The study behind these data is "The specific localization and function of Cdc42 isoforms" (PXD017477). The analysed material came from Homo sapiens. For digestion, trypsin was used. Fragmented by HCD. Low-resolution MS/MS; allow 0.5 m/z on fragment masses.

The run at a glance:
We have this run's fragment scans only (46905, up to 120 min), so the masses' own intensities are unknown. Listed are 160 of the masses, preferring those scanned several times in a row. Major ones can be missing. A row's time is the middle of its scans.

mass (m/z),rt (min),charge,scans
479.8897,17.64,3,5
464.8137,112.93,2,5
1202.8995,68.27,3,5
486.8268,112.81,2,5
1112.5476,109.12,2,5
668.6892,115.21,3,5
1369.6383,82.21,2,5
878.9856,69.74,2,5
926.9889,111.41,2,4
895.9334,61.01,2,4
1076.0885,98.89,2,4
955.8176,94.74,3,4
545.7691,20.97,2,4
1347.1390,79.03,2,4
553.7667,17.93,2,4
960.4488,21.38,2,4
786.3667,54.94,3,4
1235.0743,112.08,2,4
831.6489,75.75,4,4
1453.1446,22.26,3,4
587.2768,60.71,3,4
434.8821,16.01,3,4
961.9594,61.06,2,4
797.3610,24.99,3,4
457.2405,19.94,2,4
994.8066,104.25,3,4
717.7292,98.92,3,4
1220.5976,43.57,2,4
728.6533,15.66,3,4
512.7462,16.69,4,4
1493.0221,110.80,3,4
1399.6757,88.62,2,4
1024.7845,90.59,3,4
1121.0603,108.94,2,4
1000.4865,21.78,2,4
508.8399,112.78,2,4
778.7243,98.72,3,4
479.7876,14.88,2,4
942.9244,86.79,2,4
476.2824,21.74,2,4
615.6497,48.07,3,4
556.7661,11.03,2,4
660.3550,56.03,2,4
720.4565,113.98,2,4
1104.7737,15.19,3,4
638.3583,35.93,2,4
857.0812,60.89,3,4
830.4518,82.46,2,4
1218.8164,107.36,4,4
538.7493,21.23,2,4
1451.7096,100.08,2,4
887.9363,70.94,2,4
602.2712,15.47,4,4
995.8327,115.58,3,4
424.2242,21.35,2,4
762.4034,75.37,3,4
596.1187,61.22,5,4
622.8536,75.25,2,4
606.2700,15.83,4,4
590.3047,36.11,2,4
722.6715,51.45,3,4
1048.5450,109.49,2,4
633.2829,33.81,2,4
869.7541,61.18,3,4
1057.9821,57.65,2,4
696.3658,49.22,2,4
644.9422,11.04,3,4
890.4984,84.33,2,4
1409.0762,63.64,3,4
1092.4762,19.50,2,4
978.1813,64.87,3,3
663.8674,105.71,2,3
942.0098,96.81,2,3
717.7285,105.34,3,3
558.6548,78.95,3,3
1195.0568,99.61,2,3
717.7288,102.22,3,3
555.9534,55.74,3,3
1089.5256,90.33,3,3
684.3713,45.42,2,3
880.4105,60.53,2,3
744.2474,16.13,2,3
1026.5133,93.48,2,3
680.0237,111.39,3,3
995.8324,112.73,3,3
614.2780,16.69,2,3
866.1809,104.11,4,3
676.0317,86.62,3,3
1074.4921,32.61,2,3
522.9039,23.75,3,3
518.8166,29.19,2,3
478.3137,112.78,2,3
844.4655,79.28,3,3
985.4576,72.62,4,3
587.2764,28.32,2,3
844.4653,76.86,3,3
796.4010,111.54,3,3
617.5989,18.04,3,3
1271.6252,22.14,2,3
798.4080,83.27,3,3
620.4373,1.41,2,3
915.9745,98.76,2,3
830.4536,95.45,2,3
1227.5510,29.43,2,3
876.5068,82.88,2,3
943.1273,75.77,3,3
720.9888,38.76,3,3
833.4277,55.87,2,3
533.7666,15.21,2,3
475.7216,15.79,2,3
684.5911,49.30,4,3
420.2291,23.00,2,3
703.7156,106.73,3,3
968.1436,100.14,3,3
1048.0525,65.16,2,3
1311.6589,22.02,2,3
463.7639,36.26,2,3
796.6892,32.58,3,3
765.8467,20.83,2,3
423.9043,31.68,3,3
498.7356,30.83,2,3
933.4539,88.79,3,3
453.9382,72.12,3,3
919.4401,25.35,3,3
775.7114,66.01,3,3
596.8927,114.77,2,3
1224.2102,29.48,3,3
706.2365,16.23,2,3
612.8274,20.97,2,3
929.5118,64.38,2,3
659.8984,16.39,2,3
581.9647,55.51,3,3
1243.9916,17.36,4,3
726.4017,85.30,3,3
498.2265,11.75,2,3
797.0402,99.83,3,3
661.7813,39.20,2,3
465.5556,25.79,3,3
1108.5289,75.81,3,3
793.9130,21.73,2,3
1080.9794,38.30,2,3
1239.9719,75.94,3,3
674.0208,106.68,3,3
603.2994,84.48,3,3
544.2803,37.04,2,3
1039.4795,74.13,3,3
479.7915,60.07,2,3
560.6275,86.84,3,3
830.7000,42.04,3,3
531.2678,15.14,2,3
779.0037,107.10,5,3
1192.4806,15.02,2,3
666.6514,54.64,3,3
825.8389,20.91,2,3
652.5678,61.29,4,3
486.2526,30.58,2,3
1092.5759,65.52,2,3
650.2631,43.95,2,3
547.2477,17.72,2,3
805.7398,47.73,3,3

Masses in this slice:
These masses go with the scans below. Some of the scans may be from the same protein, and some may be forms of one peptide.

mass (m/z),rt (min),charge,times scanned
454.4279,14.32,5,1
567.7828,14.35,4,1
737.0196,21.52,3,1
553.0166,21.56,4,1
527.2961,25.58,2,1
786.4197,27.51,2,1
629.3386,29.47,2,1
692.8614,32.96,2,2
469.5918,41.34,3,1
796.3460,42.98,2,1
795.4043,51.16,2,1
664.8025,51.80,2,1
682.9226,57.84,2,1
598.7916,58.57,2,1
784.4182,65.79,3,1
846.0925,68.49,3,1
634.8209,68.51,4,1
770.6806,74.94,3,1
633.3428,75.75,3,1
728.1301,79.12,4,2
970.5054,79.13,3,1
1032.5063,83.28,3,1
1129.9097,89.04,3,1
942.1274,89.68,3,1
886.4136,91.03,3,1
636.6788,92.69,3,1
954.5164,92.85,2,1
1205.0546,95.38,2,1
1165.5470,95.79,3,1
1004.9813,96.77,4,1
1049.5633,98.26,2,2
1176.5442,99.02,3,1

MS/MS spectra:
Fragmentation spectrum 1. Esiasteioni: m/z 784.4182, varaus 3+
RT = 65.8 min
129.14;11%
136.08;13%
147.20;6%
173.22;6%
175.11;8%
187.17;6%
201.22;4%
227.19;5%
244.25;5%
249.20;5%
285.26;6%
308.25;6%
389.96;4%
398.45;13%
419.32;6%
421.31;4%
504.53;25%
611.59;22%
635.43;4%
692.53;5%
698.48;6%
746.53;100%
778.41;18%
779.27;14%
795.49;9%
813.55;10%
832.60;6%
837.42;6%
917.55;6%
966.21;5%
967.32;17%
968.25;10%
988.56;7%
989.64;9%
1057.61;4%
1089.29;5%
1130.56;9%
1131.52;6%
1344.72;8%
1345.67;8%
Putative peptide: DFRPVSSIIDVDLVPETHRR, probable, 90%
Annotation: [(175.11, "y1"), (285.26, "y4 2+"), (698.48, "y5"), (795.49, "y6"), (398.45, "y6 2+"), (504.53, "y8 2+"), (611.59, "y10 2+"), (967.32, "y17 2+"), (746.53, "y19 3+"), (419.32, "b3"), (308.25, "b5 2+"), (1130.56, "b10"), (1344.72, "b12"), (1089.29, "b19 2+"), (989.64, "y8-H2O"), (1131.52, "b10 M+1"), (1345.67, "b12 M+1")]

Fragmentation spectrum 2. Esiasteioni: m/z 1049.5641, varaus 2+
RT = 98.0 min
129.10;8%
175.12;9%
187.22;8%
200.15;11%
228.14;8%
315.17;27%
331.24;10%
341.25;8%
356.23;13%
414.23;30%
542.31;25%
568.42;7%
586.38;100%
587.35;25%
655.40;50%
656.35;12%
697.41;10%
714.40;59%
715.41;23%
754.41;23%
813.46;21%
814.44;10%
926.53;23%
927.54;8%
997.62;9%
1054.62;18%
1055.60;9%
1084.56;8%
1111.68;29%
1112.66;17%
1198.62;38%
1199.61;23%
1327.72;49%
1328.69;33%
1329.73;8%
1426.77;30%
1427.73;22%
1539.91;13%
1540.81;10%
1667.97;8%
Putative peptide: LNQCNLQTQTVTVNPIRR, probable, 90%
Annotation: [(175.12, "y1"), (331.24, "y2"), (655.40, "y5"), (754.41, "y6"), (228.14, "b2"), (356.23, "b3"), (1327.72, "b12-NH3"), (1426.77, "b13-NH3"), (1539.91, "b14-H2O"), (200.15, "a2"), (656.35, "y5 M+1"), (1328.69, "b12-NH3 M+1"), (1427.73, "b13-NH3 M+1")]

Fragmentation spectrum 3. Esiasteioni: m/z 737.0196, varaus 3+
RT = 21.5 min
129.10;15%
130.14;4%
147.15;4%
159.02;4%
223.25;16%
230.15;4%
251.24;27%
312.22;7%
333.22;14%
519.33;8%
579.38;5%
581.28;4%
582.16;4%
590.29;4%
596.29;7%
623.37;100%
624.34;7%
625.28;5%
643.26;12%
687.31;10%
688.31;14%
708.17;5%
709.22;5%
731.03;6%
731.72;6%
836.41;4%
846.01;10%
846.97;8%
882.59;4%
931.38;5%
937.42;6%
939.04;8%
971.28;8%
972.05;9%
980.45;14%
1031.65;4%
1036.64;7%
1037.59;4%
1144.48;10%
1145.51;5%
Putative peptide: HLQEAEQTKNSGTEHWWK, confident, 99%
Annotation: [(147.15, "y1"), (333.22, "y2"), (519.33, "y3"), (1144.48, "y9"), (687.31, "y11 2+"), (980.45, "y16 2+"), (1036.64, "y17 2+"), (251.24, "b2"), (579.38, "b5"), (836.41, "b7"), (937.42, "b8"), (590.29, "b10 2+"), (846.01, "b15 2+"), (939.04, "b16 2+"), (688.31, "b17 3+"), (129.10, "y1-H2O"), (581.28, "b10-H2O 2+"), (223.25, "a2"), (971.28, "y16-H2O 2+ or y16-NH3 2+"), (731.03, "p-H2O 3+"), (159.02, "Imm-W"), (1145.51, "y9 M+1")]

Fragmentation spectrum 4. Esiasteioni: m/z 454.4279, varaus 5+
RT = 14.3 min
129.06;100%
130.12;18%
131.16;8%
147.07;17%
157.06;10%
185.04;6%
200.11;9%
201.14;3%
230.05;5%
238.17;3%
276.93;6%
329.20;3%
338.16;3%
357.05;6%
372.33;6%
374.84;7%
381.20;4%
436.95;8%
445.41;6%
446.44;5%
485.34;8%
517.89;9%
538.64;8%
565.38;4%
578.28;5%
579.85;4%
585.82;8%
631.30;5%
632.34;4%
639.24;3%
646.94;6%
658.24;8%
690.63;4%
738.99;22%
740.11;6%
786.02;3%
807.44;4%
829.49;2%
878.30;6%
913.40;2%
Putative peptide: AKPSAAEHPSHGEGPARSEGPAK, confident, 99%
Annotation: [(147.07, "y1"), (372.33, "y4"), (578.28, "y12 2+"), (646.94, "y13 2+"), (738.99, "y15 2+"), (807.44, "y16 2+"), (200.11, "b2"), (585.82, "b12 2+"), (129.06, "y1-H2O")]

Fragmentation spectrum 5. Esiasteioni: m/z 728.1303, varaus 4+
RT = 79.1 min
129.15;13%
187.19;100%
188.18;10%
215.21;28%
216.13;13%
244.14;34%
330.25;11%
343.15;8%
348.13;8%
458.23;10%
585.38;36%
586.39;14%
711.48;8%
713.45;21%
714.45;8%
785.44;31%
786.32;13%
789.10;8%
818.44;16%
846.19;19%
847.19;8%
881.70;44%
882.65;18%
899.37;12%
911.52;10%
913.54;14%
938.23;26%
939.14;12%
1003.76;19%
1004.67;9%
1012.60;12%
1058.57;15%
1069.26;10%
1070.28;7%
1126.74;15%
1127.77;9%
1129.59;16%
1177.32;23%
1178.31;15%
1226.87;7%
Putative peptide: TLDQVTDMMIANSHNLIVTVKPANQR, confident, 99%
Annotation: [(585.38, "y5"), (713.45, "y6"), (913.54, "y8"), (1012.60, "y9"), (789.10, "y14 2+"), (846.19, "y15 2+"), (881.70, "y16 2+"), (938.23, "y17 2+"), (1003.76, "y18 2+"), (1069.26, "y19 2+"), (1126.74, "y20 2+"), (1177.32, "y21 2+"), (785.44, "y21 3+"), (1226.87, "y22 2+"), (818.44, "y22 3+"), (899.37, "y24 3+"), (215.21, "b2"), (330.25, "b3"), (458.23, "b4"), (187.19, "a2"), (586.39, "y5 M+1"), (714.45, "y6 M+1")]

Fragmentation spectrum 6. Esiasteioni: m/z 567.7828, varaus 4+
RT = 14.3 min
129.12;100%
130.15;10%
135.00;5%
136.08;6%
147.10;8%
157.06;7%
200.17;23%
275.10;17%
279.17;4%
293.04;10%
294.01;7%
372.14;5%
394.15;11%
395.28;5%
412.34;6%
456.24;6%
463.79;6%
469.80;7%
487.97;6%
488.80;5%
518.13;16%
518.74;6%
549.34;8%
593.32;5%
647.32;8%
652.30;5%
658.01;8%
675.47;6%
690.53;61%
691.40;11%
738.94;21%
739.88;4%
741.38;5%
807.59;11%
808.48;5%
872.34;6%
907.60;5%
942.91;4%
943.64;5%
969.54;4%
Same neutral mass as scan 4, in a different charge state and at about the same time. Recurring here: scan 4's b2, y1, y4, y13 2+, y15 2+ and y16 2+.
Putative peptide: AKPSAAEHPSHGEGPARSEGPAK, confident, 99%
Annotation: [(147.10, "y1"), (372.14, "y4"), (969.54, "y10"), (647.32, "y13 2+"), (690.53, "y14 2+"), (738.94, "y15 2+"), (807.59, "y16 2+"), (907.60, "y18 2+"), (942.91, "y19 2+"), (200.17, "b2"), (129.12, "y1-H2O"), (279.17, "b3-H2O")]

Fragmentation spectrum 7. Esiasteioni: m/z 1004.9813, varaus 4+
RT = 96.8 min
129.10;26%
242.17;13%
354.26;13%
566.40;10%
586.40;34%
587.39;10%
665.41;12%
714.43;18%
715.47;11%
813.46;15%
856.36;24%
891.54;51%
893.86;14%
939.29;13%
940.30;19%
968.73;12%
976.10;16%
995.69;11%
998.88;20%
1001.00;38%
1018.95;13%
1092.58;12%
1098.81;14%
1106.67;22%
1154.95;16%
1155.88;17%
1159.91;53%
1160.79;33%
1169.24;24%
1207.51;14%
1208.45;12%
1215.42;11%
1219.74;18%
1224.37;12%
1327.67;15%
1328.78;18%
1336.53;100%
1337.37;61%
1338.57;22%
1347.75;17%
Putative peptide: FDLHSSSHIDTLLEREDVTLKELMDEEDVLQECK, probable, 90%
Annotation: [(1092.58, "y9"), (1207.51, "y10"), (1169.24, "y30 3+"), (1098.81, "b19 2+"), (1154.95, "b20 2+"), (813.46, "b21 3+"), (856.36, "b22 3+"), (893.86, "b23 3+"), (976.10, "b25 3+"), (1018.95, "b26 3+"), (129.10, "y1-H2O"), (998.88, "b17 2+ or y25 3+"), (1208.45, "y10 M+1")]

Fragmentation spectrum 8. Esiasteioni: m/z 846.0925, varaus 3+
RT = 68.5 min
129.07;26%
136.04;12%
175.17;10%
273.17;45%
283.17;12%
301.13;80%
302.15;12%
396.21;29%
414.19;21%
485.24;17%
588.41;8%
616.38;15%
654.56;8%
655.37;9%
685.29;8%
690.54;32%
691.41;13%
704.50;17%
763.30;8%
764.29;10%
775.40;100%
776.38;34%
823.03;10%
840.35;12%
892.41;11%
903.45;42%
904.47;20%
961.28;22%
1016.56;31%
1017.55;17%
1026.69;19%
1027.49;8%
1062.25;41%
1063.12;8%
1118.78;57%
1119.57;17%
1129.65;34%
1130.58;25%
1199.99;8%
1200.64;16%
Putative peptide: HYIAMFESSQNVLLKPTESWR, confident, 99%
Annotation: [(175.17, "y1"), (775.40, "y6"), (903.45, "y7"), (1016.56, "y8"), (1129.65, "y9"), (823.03, "y14 2+"), (961.28, "y16 2+"), (1026.69, "y17 2+"), (1062.25, "y18 2+"), (1118.78, "y19 2+"), (1199.99, "y20 2+"), (301.13, "b2"), (414.19, "b3"), (485.24, "b4"), (616.38, "b5"), (763.30, "b6"), (892.41, "b7"), (704.50, "b12 2+"), (283.17, "b2-H2O"), (396.21, "b3-H2O"), (273.17, "a2"), (840.35, "p-H2O 3+"), (136.04, "Imm-Y"), (776.38, "y6 M+1"), (904.47, "y7 M+1"), (1017.55, "y8 M+1"), (1130.58, "y9 M+1")]

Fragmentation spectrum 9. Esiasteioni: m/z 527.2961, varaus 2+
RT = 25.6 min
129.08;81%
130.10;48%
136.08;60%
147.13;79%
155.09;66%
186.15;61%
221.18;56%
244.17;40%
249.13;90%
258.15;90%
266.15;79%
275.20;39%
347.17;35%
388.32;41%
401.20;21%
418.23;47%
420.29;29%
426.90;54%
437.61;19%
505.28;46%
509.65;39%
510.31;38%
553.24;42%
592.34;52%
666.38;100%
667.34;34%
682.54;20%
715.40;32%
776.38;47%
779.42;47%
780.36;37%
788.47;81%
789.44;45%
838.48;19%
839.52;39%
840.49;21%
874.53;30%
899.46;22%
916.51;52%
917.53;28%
Putative peptide: HQACLLLQK, probable, 90%
Annotation: [(147.13, "y1"), (275.20, "y2"), (388.32, "y3"), (788.47, "y7"), (916.51, "y8"), (266.15, "b2"), (553.24, "b5"), (666.38, "b6"), (779.42, "b7"), (129.08, "y1-H2O"), (899.46, "y8-NH3"), (249.13, "b2-NH3"), (667.34, "b6 M+1"), (789.44, "y7 M+1"), (917.53, "y8 M+1")]

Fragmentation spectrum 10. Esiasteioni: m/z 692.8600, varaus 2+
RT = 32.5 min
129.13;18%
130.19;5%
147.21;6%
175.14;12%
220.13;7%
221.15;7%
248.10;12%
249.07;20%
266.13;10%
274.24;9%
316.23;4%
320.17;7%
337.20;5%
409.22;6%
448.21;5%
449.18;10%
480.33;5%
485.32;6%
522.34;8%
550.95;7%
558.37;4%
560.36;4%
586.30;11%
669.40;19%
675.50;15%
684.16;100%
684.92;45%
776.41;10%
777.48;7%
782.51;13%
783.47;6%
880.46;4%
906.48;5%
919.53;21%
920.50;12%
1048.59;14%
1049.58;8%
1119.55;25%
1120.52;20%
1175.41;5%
Putative peptide: QHAEHIFLSFR, confident, 99%
Annotation: [(175.14, "y1"), (409.22, "y3"), (522.34, "y4"), (669.40, "y5"), (782.51, "y6"), (919.53, "y7"), (1048.59, "y8"), (1119.55, "y9"), (560.36, "y9 2+"), (266.13, "b2"), (337.20, "b3"), (248.10, "b2-H2O"), (249.07, "b2-NH3"), (320.17, "b3-NH3"), (448.21, "b4-H2O"), (449.18, "b4-NH3"), (586.30, "b5-NH3"), (684.16, "p-H2O 2+"), (783.47, "y6 M+1"), (920.50, "y7 M+1"), (1049.58, "y8 M+1"), (1120.52, "y9 M+1")]

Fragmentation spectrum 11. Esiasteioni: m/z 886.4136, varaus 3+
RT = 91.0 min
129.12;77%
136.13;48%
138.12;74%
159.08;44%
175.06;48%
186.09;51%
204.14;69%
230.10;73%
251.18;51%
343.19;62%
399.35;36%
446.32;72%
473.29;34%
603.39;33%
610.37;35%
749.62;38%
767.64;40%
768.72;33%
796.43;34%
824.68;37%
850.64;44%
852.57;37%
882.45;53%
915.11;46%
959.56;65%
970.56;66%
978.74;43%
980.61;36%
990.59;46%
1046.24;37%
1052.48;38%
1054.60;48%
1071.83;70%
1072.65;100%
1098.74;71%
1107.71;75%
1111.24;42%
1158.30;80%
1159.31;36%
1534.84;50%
Putative peptide: NDITAWQECVNNSMAQLEHQAVR, probable, 90%
Annotation: [(175.06, "y1"), (473.29, "y4"), (610.37, "y5"), (852.57, "y7"), (980.61, "y8"), (749.62, "y13 2+"), (850.64, "y15 2+"), (915.11, "y16 2+"), (978.74, "y17 2+"), (1071.83, "y18 2+"), (1107.71, "y19 2+"), (1158.30, "y20 2+"), (230.10, "b2"), (343.19, "b3"), (159.08, "Imm-W")]

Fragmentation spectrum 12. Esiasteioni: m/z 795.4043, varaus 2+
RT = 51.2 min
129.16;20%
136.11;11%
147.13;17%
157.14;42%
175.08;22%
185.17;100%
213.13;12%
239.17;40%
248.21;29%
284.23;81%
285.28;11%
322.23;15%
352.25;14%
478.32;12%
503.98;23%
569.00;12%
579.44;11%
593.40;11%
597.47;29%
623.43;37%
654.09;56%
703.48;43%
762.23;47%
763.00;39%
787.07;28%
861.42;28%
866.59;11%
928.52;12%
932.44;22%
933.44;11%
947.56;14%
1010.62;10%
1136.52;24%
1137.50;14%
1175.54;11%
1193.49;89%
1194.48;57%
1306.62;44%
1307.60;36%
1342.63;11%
Putative peptide: ALVLGGFAHMDTETK, confident, 99%
Annotation: [(147.13, "y1"), (248.21, "y2"), (478.32, "y4"), (593.40, "y5"), (861.42, "y7"), (932.44, "y8"), (1136.52, "y10"), (569.00, "y10 2+"), (1193.49, "y11"), (597.47, "y11 2+"), (1306.62, "y12"), (654.09, "y12 2+"), (703.48, "y13 2+"), (185.17, "b2"), (284.23, "b3"), (866.59, "b9"), (1342.63, "b13"), (129.16, "y1-H2O"), (1175.54, "y11-H2O"), (157.14, "a2"), (933.44, "y8 M+1"), (1137.50, "y10 M+1"), (1194.48, "y11 M+1"), (1307.60, "y12 M+1")]

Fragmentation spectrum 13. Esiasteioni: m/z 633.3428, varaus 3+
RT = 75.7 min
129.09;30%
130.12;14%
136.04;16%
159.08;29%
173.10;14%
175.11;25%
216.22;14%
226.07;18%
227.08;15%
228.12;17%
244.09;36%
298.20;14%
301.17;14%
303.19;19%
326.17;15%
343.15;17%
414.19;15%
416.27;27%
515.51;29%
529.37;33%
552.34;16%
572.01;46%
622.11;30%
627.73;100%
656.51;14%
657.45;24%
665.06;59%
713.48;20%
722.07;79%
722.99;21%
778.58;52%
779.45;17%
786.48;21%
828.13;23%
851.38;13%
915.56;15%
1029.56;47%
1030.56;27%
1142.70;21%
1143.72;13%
Putative peptide: QDVLNWLNEEKIIQR, confident, 99%
Annotation: [(175.11, "y1"), (303.19, "y2"), (416.27, "y3"), (529.37, "y4"), (657.45, "y5"), (786.48, "y6"), (915.56, "y7"), (1029.56, "y8"), (515.51, "y8 2+"), (1142.70, "y9"), (572.01, "y9 2+"), (665.06, "y10 2+"), (722.07, "y11 2+"), (778.58, "y12 2+"), (828.13, "y13 2+"), (244.09, "b2"), (343.15, "b3"), (226.07, "b2-H2O"), (326.17, "b3-NH3"), (552.34, "b5-H2O or y13 3+"), (627.73, "p-H2O 3+"), (159.08, "Imm-W"), (1030.56, "y8 M+1"), (1143.72, "y9 M+1")]

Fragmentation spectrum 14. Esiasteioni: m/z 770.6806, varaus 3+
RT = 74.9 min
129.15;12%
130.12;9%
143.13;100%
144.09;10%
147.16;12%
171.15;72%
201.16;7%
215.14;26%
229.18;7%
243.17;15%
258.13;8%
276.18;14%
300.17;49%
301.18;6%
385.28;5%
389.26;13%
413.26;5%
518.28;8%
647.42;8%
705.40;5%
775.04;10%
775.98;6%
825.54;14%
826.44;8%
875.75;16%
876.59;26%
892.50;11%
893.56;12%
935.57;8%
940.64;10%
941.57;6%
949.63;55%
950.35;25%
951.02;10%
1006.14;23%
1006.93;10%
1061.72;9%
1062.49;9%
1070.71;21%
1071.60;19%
Putative peptide: unidentified

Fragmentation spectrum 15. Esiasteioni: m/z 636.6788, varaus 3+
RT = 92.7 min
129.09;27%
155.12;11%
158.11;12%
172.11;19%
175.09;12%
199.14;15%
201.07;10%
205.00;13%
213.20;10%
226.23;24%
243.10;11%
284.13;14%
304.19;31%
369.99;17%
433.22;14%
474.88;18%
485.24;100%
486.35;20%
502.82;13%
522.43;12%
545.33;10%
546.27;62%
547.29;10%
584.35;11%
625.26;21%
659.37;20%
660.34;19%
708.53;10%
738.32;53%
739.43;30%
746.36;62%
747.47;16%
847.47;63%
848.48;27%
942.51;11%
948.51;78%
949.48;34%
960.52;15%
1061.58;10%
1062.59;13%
Putative peptide: IAAEHCIPLLTSLLEER, probable, 90%
Annotation: [(175.09, "y1"), (304.19, "y2"), (433.22, "y3"), (546.27, "y4"), (659.37, "y5"), (746.36, "y6"), (847.47, "y7"), (960.52, "y8"), (625.26, "b6"), (738.32, "b7"), (369.99, "b7 2+"), (948.51, "b9"), (474.88, "b9 2+"), (1061.58, "b10"), (158.11, "y1-NH3"), (942.51, "y8-H2O"), (522.43, "b10-H2O 2+ or b5"), (547.29, "y4 M+1"), (739.43, "b7 M+1"), (747.47, "y6 M+1"), (848.48, "y7 M+1"), (949.48, "b9 M+1")]

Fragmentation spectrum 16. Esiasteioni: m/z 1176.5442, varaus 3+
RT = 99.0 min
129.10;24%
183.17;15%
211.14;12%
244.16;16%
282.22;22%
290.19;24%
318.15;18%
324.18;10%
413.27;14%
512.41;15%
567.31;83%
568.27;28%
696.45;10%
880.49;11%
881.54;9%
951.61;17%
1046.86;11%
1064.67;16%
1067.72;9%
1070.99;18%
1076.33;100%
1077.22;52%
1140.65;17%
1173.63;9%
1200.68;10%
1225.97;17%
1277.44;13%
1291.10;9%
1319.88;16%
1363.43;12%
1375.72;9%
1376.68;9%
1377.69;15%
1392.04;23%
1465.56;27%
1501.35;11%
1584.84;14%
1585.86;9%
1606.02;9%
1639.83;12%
Putative peptide: MWPLAFGSGMGLGMAYSNCQHDFQAPYLLHGK, probable, 90%
Annotation: [(567.31, "y5"), (1173.63, "y10"), (1046.86, "y18 2+"), (1140.65, "y20 2+"), (1225.97, "y22 2+"), (1291.10, "y23 2+"), (1319.88, "y24 2+"), (1363.43, "y25 2+"), (1392.04, "y26 2+"), (1465.56, "y27 2+"), (1606.02, "y30 2+"), (1070.99, "y30 3+"), (318.15, "b2"), (129.10, "y1-H2O"), (324.18, "y3-NH3"), (1639.83, "y14-NH3"), (290.19, "a2"), (880.49, "y8-H2O or y24 3+"), (568.27, "y5 M+1")]

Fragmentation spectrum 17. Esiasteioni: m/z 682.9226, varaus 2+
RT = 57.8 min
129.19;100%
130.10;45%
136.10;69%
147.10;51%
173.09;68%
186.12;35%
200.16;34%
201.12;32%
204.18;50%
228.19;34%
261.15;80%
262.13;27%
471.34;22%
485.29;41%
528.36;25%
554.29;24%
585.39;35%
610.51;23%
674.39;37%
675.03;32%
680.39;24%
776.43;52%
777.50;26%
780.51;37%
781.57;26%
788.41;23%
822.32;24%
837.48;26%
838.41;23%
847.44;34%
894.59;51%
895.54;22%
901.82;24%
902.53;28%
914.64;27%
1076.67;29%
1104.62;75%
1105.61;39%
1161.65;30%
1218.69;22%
Putative peptide: RLGINLLGGPLGGK, confident, 99%
Annotation: [(147.10, "y1"), (204.18, "y2"), (261.15, "y3"), (471.34, "y5"), (528.36, "y6"), (585.39, "y7"), (554.29, "b5"), (780.51, "b7"), (837.48, "b8"), (894.59, "b9"), (1104.62, "b11"), (1161.65, "b12"), (1218.69, "b13"), (186.12, "y2-H2O"), (680.39, "y8-H2O"), (1076.67, "a11"), (129.19, "a1 or y1-H2O"), (674.39, "p-H2O 2+"), (895.54, "b9 M+1"), (1105.61, "b11 M+1")]

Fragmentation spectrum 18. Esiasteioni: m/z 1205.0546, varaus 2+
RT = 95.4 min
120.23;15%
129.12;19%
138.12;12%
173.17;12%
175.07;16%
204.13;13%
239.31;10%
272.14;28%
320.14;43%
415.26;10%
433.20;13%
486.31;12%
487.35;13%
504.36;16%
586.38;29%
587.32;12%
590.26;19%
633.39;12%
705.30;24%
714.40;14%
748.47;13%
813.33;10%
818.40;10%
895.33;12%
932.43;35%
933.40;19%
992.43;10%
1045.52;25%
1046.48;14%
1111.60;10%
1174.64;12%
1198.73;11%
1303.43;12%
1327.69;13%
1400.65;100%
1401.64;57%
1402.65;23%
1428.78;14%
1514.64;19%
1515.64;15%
Putative peptide: TAFLAEDFNPEEINLDCTNPR, probable, 90%
Annotation: [(175.07, "y1"), (272.14, "y2"), (487.35, "y4"), (590.26, "y5"), (705.30, "y6"), (818.40, "y7"), (932.43, "y8"), (1045.52, "y9"), (1174.64, "y10"), (1400.65, "y12"), (1514.64, "y13"), (173.17, "b2"), (320.14, "b3"), (433.20, "b4"), (504.36, "b5"), (633.39, "b6"), (748.47, "b7"), (895.33, "b8"), (415.26, "b4-H2O"), (486.31, "b5-H2O"), (992.43, "b9-NH3"), (120.23, "Imm-F"), (933.40, "y8 M+1"), (1046.48, "y9 M+1"), (1401.64, "y12 M+1"), (1515.64, "y13 M+1")]

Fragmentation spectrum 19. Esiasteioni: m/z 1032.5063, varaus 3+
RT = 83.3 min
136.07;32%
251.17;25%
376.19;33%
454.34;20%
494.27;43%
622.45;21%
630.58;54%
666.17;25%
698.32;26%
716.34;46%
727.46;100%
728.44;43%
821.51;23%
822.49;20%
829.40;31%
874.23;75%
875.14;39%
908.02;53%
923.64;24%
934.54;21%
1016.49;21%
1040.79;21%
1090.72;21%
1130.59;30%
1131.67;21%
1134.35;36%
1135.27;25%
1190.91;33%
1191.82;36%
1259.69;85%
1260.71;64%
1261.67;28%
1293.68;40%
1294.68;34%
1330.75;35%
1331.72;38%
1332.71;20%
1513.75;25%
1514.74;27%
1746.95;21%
Putative peptide: MEDPGSVLSTACGTPGYVAPEVLAQKPYSK, probable, 90%
Annotation: [(494.27, "y4"), (622.45, "y5"), (821.51, "y7"), (934.54, "y8"), (1259.69, "y11"), (630.58, "y11 2+"), (1330.75, "y12"), (666.17, "y12 2+"), (1746.95, "y16"), (874.23, "y16 2+"), (1090.72, "y21 2+"), (727.46, "y21 3+"), (1134.35, "y22 2+"), (1190.91, "y23 2+"), (376.19, "b3"), (716.34, "b7"), (829.40, "b8"), (698.32, "b7-H2O"), (136.07, "Imm-Y"), (1260.71, "y11 M+1")]

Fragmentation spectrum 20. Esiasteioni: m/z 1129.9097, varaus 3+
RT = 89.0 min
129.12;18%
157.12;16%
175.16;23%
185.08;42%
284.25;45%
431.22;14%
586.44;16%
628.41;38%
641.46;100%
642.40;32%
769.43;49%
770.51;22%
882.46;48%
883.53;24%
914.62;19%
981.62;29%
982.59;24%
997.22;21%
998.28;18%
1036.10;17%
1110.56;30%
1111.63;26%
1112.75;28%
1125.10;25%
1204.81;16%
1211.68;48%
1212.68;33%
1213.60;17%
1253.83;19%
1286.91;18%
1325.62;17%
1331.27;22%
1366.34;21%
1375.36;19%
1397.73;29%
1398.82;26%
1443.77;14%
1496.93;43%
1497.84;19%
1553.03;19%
Against scan 12, this peptide measures about 1797.91 Da heavier. The peaks in common include scan 12's b2 and b3. Shifted by that mass, divided by the ion's charge: scan 12's y12 2+ to 1553.03 (y26 2+ here).
Putative peptide: ALVLGGFAHMDTETKQQYWTEVLQPLQQR, confident, 99%
Annotation: [(175.16, "y1"), (431.22, "y3"), (641.46, "y5"), (769.43, "y6"), (882.46, "y7"), (981.62, "y8"), (1110.56, "y9"), (1211.68, "y10"), (1397.73, "y11"), (1553.03, "y26 2+"), (185.08, "b2"), (284.25, "b3"), (1112.75, "b11"), (1443.77, "b14"), (914.62, "b17 2+"), (1253.83, "b22 2+"), (157.12, "a2 or y1-H2O"), (642.40, "y5 M+1"), (770.51, "y6 M+1"), (883.53, "y7 M+1"), (1111.63, "y9 M+1"), (1212.68, "y10 M+1"), (1398.82, "y11 M+1")]

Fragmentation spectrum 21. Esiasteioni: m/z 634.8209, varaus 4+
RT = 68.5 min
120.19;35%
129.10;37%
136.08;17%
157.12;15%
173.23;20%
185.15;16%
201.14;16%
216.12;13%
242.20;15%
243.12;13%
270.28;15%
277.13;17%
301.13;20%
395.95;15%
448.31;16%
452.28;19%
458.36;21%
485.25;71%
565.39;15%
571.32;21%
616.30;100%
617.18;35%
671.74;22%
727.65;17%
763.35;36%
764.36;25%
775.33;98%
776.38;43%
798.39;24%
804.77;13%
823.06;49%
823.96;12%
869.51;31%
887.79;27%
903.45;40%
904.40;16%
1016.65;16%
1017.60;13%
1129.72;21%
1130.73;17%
Same neutral mass as scan 8, at another charge and at about the same time. Shared peaks include scan 8's b4, b5, b6, y6, y7, y8, y9 and y14 2+.
Putative peptide: HYIAMFESSQNVLLKPTESWR, confident, 99%
Annotation: [(448.31, "y3"), (775.33, "y6"), (903.45, "y7"), (452.28, "y7 2+"), (1016.65, "y8"), (1129.72, "y9"), (565.39, "y9 2+"), (671.74, "y11 2+"), (823.06, "y14 2+"), (887.79, "y15 2+"), (301.13, "b2"), (485.25, "b4"), (616.30, "b5"), (763.35, "b6"), (157.12, "y1-H2O"), (120.19, "Imm-F"), (136.08, "Imm-Y"), (617.18, "b5 M+1"), (776.38, "y6 M+1"), (904.40, "y7 M+1"), (1017.60, "y8 M+1"), (1130.73, "y9 M+1")]

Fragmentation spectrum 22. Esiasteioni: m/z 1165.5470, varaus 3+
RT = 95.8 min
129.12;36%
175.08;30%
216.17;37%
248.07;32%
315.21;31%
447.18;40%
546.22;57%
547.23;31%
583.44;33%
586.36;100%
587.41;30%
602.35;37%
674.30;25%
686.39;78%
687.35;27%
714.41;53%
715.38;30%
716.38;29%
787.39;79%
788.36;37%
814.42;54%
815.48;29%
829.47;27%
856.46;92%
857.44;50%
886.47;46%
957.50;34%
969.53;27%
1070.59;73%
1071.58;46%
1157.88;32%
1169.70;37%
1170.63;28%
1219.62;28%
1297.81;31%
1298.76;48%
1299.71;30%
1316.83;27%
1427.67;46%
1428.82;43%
Putative peptide: TYSHLNIAGLVGSIDNDFCGTDMTIGTDSALHR, probable, 90%
Annotation: [(175.08, "y1"), (583.44, "y5"), (856.46, "y8"), (969.53, "y9"), (1316.83, "y12"), (602.35, "b5"), (829.47, "b7"), (957.50, "b9"), (1169.70, "b11"), (1070.59, "y10 or b10"), (857.44, "y8 M+1"), (1170.63, "b11 M+1")]

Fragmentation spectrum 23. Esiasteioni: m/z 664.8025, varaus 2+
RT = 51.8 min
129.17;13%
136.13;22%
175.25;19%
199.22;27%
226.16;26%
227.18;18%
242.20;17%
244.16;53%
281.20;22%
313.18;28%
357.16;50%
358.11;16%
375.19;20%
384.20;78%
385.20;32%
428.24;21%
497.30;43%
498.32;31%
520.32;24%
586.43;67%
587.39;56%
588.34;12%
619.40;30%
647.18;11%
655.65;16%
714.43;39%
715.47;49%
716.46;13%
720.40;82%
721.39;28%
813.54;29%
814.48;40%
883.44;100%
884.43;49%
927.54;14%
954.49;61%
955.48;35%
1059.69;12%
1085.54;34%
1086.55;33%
Putative peptide: ENMAYTVECLR, probable, 90%
Annotation: [(175.25, "y1"), (520.32, "y4"), (619.40, "y5"), (720.40, "y6"), (883.44, "y7"), (954.49, "y8"), (1085.54, "y9"), (244.16, "b2"), (375.19, "b3"), (226.16, "b2-H2O"), (357.16, "b3-H2O"), (428.24, "b4-H2O"), (655.65, "p-H2O 2+"), (136.13, "Imm-Y"), (721.39, "y6 M+1"), (884.43, "y7 M+1"), (955.48, "y8 M+1")]

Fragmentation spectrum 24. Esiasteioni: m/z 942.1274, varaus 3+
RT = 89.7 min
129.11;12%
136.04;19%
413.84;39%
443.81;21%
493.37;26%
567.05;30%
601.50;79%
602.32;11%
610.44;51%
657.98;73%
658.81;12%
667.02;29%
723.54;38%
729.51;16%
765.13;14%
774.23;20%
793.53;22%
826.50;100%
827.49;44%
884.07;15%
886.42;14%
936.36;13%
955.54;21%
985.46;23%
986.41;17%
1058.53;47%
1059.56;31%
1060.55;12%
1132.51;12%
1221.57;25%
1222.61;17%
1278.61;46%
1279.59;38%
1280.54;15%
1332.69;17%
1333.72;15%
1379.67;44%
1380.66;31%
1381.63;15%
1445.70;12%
Putative peptide: ARHGGEDYVFSLLTGYCEPPTGVSLR, probable, 90%
Annotation: [(729.51, "y7"), (826.50, "y8"), (413.84, "y8 2+"), (955.54, "y9"), (1058.53, "y10"), (1221.57, "y11"), (1278.61, "y12"), (1379.67, "y13"), (886.42, "b8"), (443.81, "b8 2+"), (985.46, "b9"), (493.37, "b9 2+"), (1132.51, "b10"), (567.05, "b10 2+"), (610.44, "b11 2+"), (1332.69, "b12"), (1445.70, "b13"), (723.54, "b13 2+"), (774.23, "b14 2+"), (884.07, "b16 2+"), (765.13, "b14-H2O 2+"), (793.53, "b15-H2O 2+"), (667.02, "b12 2+ or b18 3+"), (936.36, "p-H2O 3+"), (136.04, "Imm-Y"), (827.49, "y8 M+1"), (986.41, "b9 M+1"), (1059.56, "y10 M+1"), (1222.61, "y11 M+1"), (1279.59, "y12 M+1"), (1333.72, "b12 M+1"), (1380.66, "y13 M+1")]

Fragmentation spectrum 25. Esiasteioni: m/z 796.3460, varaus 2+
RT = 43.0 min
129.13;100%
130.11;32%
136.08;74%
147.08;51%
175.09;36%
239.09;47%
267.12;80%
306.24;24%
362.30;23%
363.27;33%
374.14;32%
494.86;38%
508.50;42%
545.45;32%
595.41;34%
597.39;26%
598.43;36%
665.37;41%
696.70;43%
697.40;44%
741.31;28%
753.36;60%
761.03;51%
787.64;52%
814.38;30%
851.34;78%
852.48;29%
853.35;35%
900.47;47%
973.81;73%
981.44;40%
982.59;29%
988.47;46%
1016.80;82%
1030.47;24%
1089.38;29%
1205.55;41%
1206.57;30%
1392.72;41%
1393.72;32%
Putative peptide: [-17.0265]-QYVETHWCAQSEK, probable, 90%
Annotation: [(147.08, "y1"), (363.27, "y3"), (665.37, "y6"), (851.34, "y7"), (988.47, "y8"), (494.86, "y8 2+"), (1089.38, "y9"), (545.45, "y9 2+"), (374.14, "b3"), (741.31, "b6"), (1030.47, "b8"), (129.13, "y1-H2O"), (362.30, "b6-H2O 2+"), (787.64, "p-H2O 2+"), (136.08, "Imm-Y"), (852.48, "y7 M+1")]

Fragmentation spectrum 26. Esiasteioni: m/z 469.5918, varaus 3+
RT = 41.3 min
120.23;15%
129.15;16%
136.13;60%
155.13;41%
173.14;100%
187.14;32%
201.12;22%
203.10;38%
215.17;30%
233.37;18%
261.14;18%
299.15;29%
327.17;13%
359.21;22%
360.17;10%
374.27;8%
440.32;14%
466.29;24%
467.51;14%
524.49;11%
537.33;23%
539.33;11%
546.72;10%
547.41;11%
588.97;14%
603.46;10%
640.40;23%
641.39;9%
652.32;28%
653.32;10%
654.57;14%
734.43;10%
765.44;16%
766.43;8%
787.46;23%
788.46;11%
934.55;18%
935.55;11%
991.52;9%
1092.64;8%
Putative peptide: VMELFFTVHRK, confident, 99%
Annotation: [(440.32, "y3"), (539.33, "y4"), (640.40, "y5"), (787.46, "y6"), (934.55, "y7"), (524.49, "y8 2+"), (588.97, "y9 2+"), (654.57, "y10 2+"), (129.15, "y1-H2O"), (203.10, "a2"), (120.23, "Imm-F"), (641.39, "y5 M+1"), (788.46, "y6 M+1"), (935.55, "y7 M+1")]

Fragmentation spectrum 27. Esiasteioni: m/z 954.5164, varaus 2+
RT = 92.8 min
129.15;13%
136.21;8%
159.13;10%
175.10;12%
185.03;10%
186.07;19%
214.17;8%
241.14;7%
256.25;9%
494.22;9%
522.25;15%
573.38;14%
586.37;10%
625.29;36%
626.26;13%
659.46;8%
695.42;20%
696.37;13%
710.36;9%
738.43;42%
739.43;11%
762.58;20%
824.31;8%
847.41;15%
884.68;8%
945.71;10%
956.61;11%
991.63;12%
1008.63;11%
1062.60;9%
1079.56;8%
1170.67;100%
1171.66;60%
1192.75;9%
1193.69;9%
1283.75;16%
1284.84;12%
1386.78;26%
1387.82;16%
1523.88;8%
Same neutral mass as scan 15, in a different charge state and at about the same time. Recurring here: scan 15's b6, b7, y1, y5 and y7.
Putative peptide: IAAEHCIPLLTSLLEER, probable, 90%
Annotation: [(175.10, "y1"), (659.46, "y5"), (847.41, "y7"), (1170.67, "y10"), (1283.75, "y11"), (1386.78, "y12"), (1523.88, "y13"), (762.58, "y13 2+"), (185.03, "b2"), (256.25, "b3"), (522.25, "b5"), (625.29, "b6"), (738.43, "b7"), (494.22, "a5"), (710.36, "a7"), (945.71, "p-H2O 2+"), (626.26, "b6 M+1"), (739.43, "b7 M+1"), (1171.66, "y10 M+1"), (1284.84, "y11 M+1"), (1387.82, "y12 M+1")]

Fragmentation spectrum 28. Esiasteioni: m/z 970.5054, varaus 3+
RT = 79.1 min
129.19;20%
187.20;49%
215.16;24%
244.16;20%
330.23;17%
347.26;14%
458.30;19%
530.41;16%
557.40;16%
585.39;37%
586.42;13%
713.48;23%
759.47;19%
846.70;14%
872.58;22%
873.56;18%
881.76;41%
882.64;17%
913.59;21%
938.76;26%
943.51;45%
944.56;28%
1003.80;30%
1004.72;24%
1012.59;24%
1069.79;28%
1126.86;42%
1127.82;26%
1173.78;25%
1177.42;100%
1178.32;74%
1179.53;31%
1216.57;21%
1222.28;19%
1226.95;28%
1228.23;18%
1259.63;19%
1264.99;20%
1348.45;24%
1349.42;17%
Same neutral mass as scan 5, at another charge and at about the same time. Shared peaks include scan 5's y6, y8, y9, y16 2+, y18 2+, y20 2+, y21 2+ and y22 2+.
Putative peptide: TLDQVTDMMIANSHNLIVTVKPANQR, probable, 90%
Annotation: [(585.39, "y5"), (713.48, "y6"), (913.59, "y8"), (1012.59, "y9"), (881.76, "y16 2+"), (1003.80, "y18 2+"), (1126.86, "y20 2+"), (1177.42, "y21 2+"), (1226.95, "y22 2+"), (1348.45, "y24 2+"), (215.16, "b2"), (330.23, "b3"), (458.30, "b4"), (557.40, "b5"), (872.58, "y16-H2O 2+"), (187.20, "a2"), (586.42, "y5 M+1")]

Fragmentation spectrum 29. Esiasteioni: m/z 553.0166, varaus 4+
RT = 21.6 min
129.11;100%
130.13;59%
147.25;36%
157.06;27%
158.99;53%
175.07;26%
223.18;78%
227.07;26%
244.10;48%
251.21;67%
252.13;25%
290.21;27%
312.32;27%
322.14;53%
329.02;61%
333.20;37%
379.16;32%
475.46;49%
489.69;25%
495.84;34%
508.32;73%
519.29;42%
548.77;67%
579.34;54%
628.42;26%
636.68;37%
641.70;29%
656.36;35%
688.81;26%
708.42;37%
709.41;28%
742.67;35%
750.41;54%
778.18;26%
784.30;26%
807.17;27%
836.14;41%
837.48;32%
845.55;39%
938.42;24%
Same neutral mass as scan 3, at another charge and at about the same time. Shared peaks include that scan's b2, b5, y1, y2 and y3.
Putative peptide: HLQEAEQTKNSGTEHWWK, confident, 99%
Annotation: [(147.25, "y1"), (333.20, "y2"), (519.29, "y3"), (656.36, "y4"), (636.68, "y10 2+"), (251.21, "b2"), (379.16, "b3"), (508.32, "b4"), (579.34, "b5"), (290.21, "b5 2+"), (708.42, "b6"), (129.11, "y1-H2O"), (807.17, "y13-H2O 2+"), (223.18, "a2"), (548.77, "p-H2O 4+"), (158.99, "Imm-W")]

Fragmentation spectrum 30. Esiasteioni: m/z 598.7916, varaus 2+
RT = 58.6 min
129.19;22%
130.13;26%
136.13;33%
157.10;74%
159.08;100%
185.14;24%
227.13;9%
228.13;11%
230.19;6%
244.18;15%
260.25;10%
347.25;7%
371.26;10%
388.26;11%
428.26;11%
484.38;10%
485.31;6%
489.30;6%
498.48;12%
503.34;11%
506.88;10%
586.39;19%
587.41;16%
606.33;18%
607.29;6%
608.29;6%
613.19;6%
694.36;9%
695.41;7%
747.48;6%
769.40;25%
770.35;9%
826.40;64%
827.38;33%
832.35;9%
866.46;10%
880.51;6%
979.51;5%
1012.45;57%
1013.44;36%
Putative peptide: AIWGYCDQLK, probable, 90%
Annotation: [(260.25, "y2"), (388.26, "y3"), (503.34, "y4"), (606.33, "y5"), (769.40, "y6"), (826.40, "y7"), (1012.45, "y8"), (506.88, "y8 2+"), (185.14, "b2"), (371.26, "b3"), (428.26, "b4"), (694.36, "b6"), (129.19, "y1-H2O"), (130.13, "y1-NH3"), (157.10, "a2"), (136.13, "Imm-Y"), (159.08, "Imm-W"), (607.29, "y5 M+1"), (770.35, "y6 M+1"), (827.38, "y7 M+1"), (1013.44, "y8 M+1")]

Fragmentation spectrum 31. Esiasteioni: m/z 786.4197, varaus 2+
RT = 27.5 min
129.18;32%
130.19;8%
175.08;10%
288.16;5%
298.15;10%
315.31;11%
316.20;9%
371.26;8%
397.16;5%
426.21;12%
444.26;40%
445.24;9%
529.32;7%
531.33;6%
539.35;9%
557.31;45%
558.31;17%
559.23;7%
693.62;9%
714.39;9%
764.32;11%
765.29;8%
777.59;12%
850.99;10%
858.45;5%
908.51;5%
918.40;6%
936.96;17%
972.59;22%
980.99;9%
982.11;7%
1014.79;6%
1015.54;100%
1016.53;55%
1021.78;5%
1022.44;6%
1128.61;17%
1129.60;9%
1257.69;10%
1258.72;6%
Putative peptide: DAKEIPSATQSPISK, confident, 99%
Annotation: [(531.33, "y5"), (918.40, "y9"), (1015.54, "y10"), (1257.69, "y12"), (693.62, "y13 2+"), (315.31, "b3"), (557.31, "b5"), (371.26, "b7 2+"), (129.18, "y1-H2O"), (298.15, "b3-NH3"), (426.21, "b4-H2O"), (539.35, "b5-H2O"), (529.32, "a5"), (444.26, "y4 or b4"), (1128.61, "y11 or b11"), (777.59, "p-H2O 2+"), (558.31, "b5 M+1"), (1016.53, "y10 M+1"), (1258.72, "y12 M+1")]

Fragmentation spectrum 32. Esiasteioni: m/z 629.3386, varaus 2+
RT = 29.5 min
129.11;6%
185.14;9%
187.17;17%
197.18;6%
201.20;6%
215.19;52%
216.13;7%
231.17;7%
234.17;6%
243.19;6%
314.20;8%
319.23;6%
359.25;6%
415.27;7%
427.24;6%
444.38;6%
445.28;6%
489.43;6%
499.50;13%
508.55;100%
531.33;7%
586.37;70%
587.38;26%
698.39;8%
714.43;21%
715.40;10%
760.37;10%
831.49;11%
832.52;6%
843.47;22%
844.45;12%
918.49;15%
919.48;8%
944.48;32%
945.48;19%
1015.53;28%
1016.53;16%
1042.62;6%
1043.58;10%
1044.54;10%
Against scan 31, this peptide measures about 314.16 Da lighter. Shared peaks include that scan's y5, y9 and y10. Shifted by that mass: that scan's b5 to 243.19 (b2 here).
Putative peptide: EIPSATQSPISK, confident, 99%
Annotation: [(234.17, "y2"), (444.38, "y4"), (531.33, "y5"), (760.37, "y7"), (831.49, "y8"), (918.49, "y9"), (1015.53, "y10"), (508.55, "y10 2+"), (243.19, "b2"), (129.11, "y1-H2O"), (499.50, "y10-H2O 2+"), (215.19, "a2"), (832.52, "y8 M+1"), (919.48, "y9 M+1"), (1016.53, "y10 M+1")]

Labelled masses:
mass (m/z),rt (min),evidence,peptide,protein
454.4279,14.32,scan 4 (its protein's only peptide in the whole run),AKPSAAEHPSHGEGPARSEGPAK,TATDN2 (rests on one peptide)
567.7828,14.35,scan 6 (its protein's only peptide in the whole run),AKPSAAEHPSHGEGPARSEGPAK,TATDN2 (rests on one peptide)
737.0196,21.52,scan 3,HLQEAEQTKNSGTEHWWK,IPO9
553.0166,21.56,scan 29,HLQEAEQTKNSGTEHWWK,IPO9
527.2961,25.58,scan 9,HQACLLLQK,MYBBP1A
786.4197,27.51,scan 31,DAKEIPSATQSPISK,MYBBP1A
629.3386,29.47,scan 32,EIPSATQSPISK,MYBBP1A
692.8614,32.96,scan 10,QHAEHIFLSFR,XPO4
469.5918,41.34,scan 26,VMELFFTVHRK,XPO4
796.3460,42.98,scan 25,[-17.0265]-QYVETHWCAQSEK,IPO9
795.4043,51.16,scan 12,ALVLGGFAHMDTETK,XPO4
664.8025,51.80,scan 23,ENMAYTVECLR,UQCRC2
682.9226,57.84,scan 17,RLGINLLGGPLGGK,NEK9
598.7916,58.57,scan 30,AIWGYCDQLK,IPO9
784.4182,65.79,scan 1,DFRPVSSIIDVDLVPETHRR,PARD6G
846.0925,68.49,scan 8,HYIAMFESSQNVLLKPTESWR,XPO4
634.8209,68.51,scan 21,HYIAMFESSQNVLLKPTESWR,XPO4
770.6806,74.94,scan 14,not assigned,-
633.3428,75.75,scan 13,QDVLNWLNEEKIIQR,PPP6R3
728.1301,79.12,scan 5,TLDQVTDMMIANSHNLIVTVKPANQR,PARD6G
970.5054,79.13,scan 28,TLDQVTDMMIANSHNLIVTVKPANQR,PARD6G
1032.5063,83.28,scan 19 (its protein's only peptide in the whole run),MEDPGSVLSTACGTPGYVAPEVLAQKPYSK,CAMK1 (rests on one peptide)
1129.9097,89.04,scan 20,ALVLGGFAHMDTETKQQYWTEVLQPLQQR,XPO4
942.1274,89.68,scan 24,ARHGGEDYVFSLLTGYCEPPTGVSLR,CYC1
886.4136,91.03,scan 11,NDITAWQECVNNSMAQLEHQAVR,BCAS2
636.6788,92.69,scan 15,IAAEHCIPLLTSLLEER,XPO4
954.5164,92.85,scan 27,IAAEHCIPLLTSLLEER,XPO4
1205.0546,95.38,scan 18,TAFLAEDFNPEEINLDCTNPR,RABL3
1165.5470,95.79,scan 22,TYSHLNIAGLVGSIDNDFCGTDMTIGTDSALHR,PFKL
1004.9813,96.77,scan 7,FDLHSSSHIDTLLEREDVTLKELMDEEDVLQECK,PPP6R3
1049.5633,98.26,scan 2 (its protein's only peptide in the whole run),LNQCNLQTQTVTVNPIRR,PTPN21 (rests on one peptide)
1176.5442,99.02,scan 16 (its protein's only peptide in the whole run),MWPLAFGSGMGLGMAYSNCQHDFQAPYLLHGK,MICOS10 (rests on one peptide)

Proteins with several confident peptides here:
- Scans 1, 5 and 28: 2 peptides of Partitioning defective 6 homolog gamma (PARD6G, Q9BYG4). These scans cover residues 139-158 and 228-253 of its 376 residues.
- Scans 3, 25, 29 and 30: 3 peptides of Importin-9 (IPO9, Q96P70). These scans cover residues 83-95, 428-445 and 540-549 of its 1041 residues.
- Scans 7 and 13: 2 peptides of Serine/threonine-protein phosphatase 6 regulatory subunit 3 (PPP6R3, Q5H9R7). These scans cover residues 5-38 and 180-194 of its 873 residues.
- Scans 8, 10, 12, 15, 20, 21, 26 and 27: 6 peptides of Exportin-4 (XPO4, Q9C0E2). These scans cover residues 35-45, 246-266, 274-284, 487-503 and 754-782 of its 1151 residues.
- Scans 9, 31 and 32: 3 peptides of Myb-binding protein 1A (MYBBP1A, Q9BQG0). These scans cover residues 1028-1036 and 1153-1167 of its 1328 residues.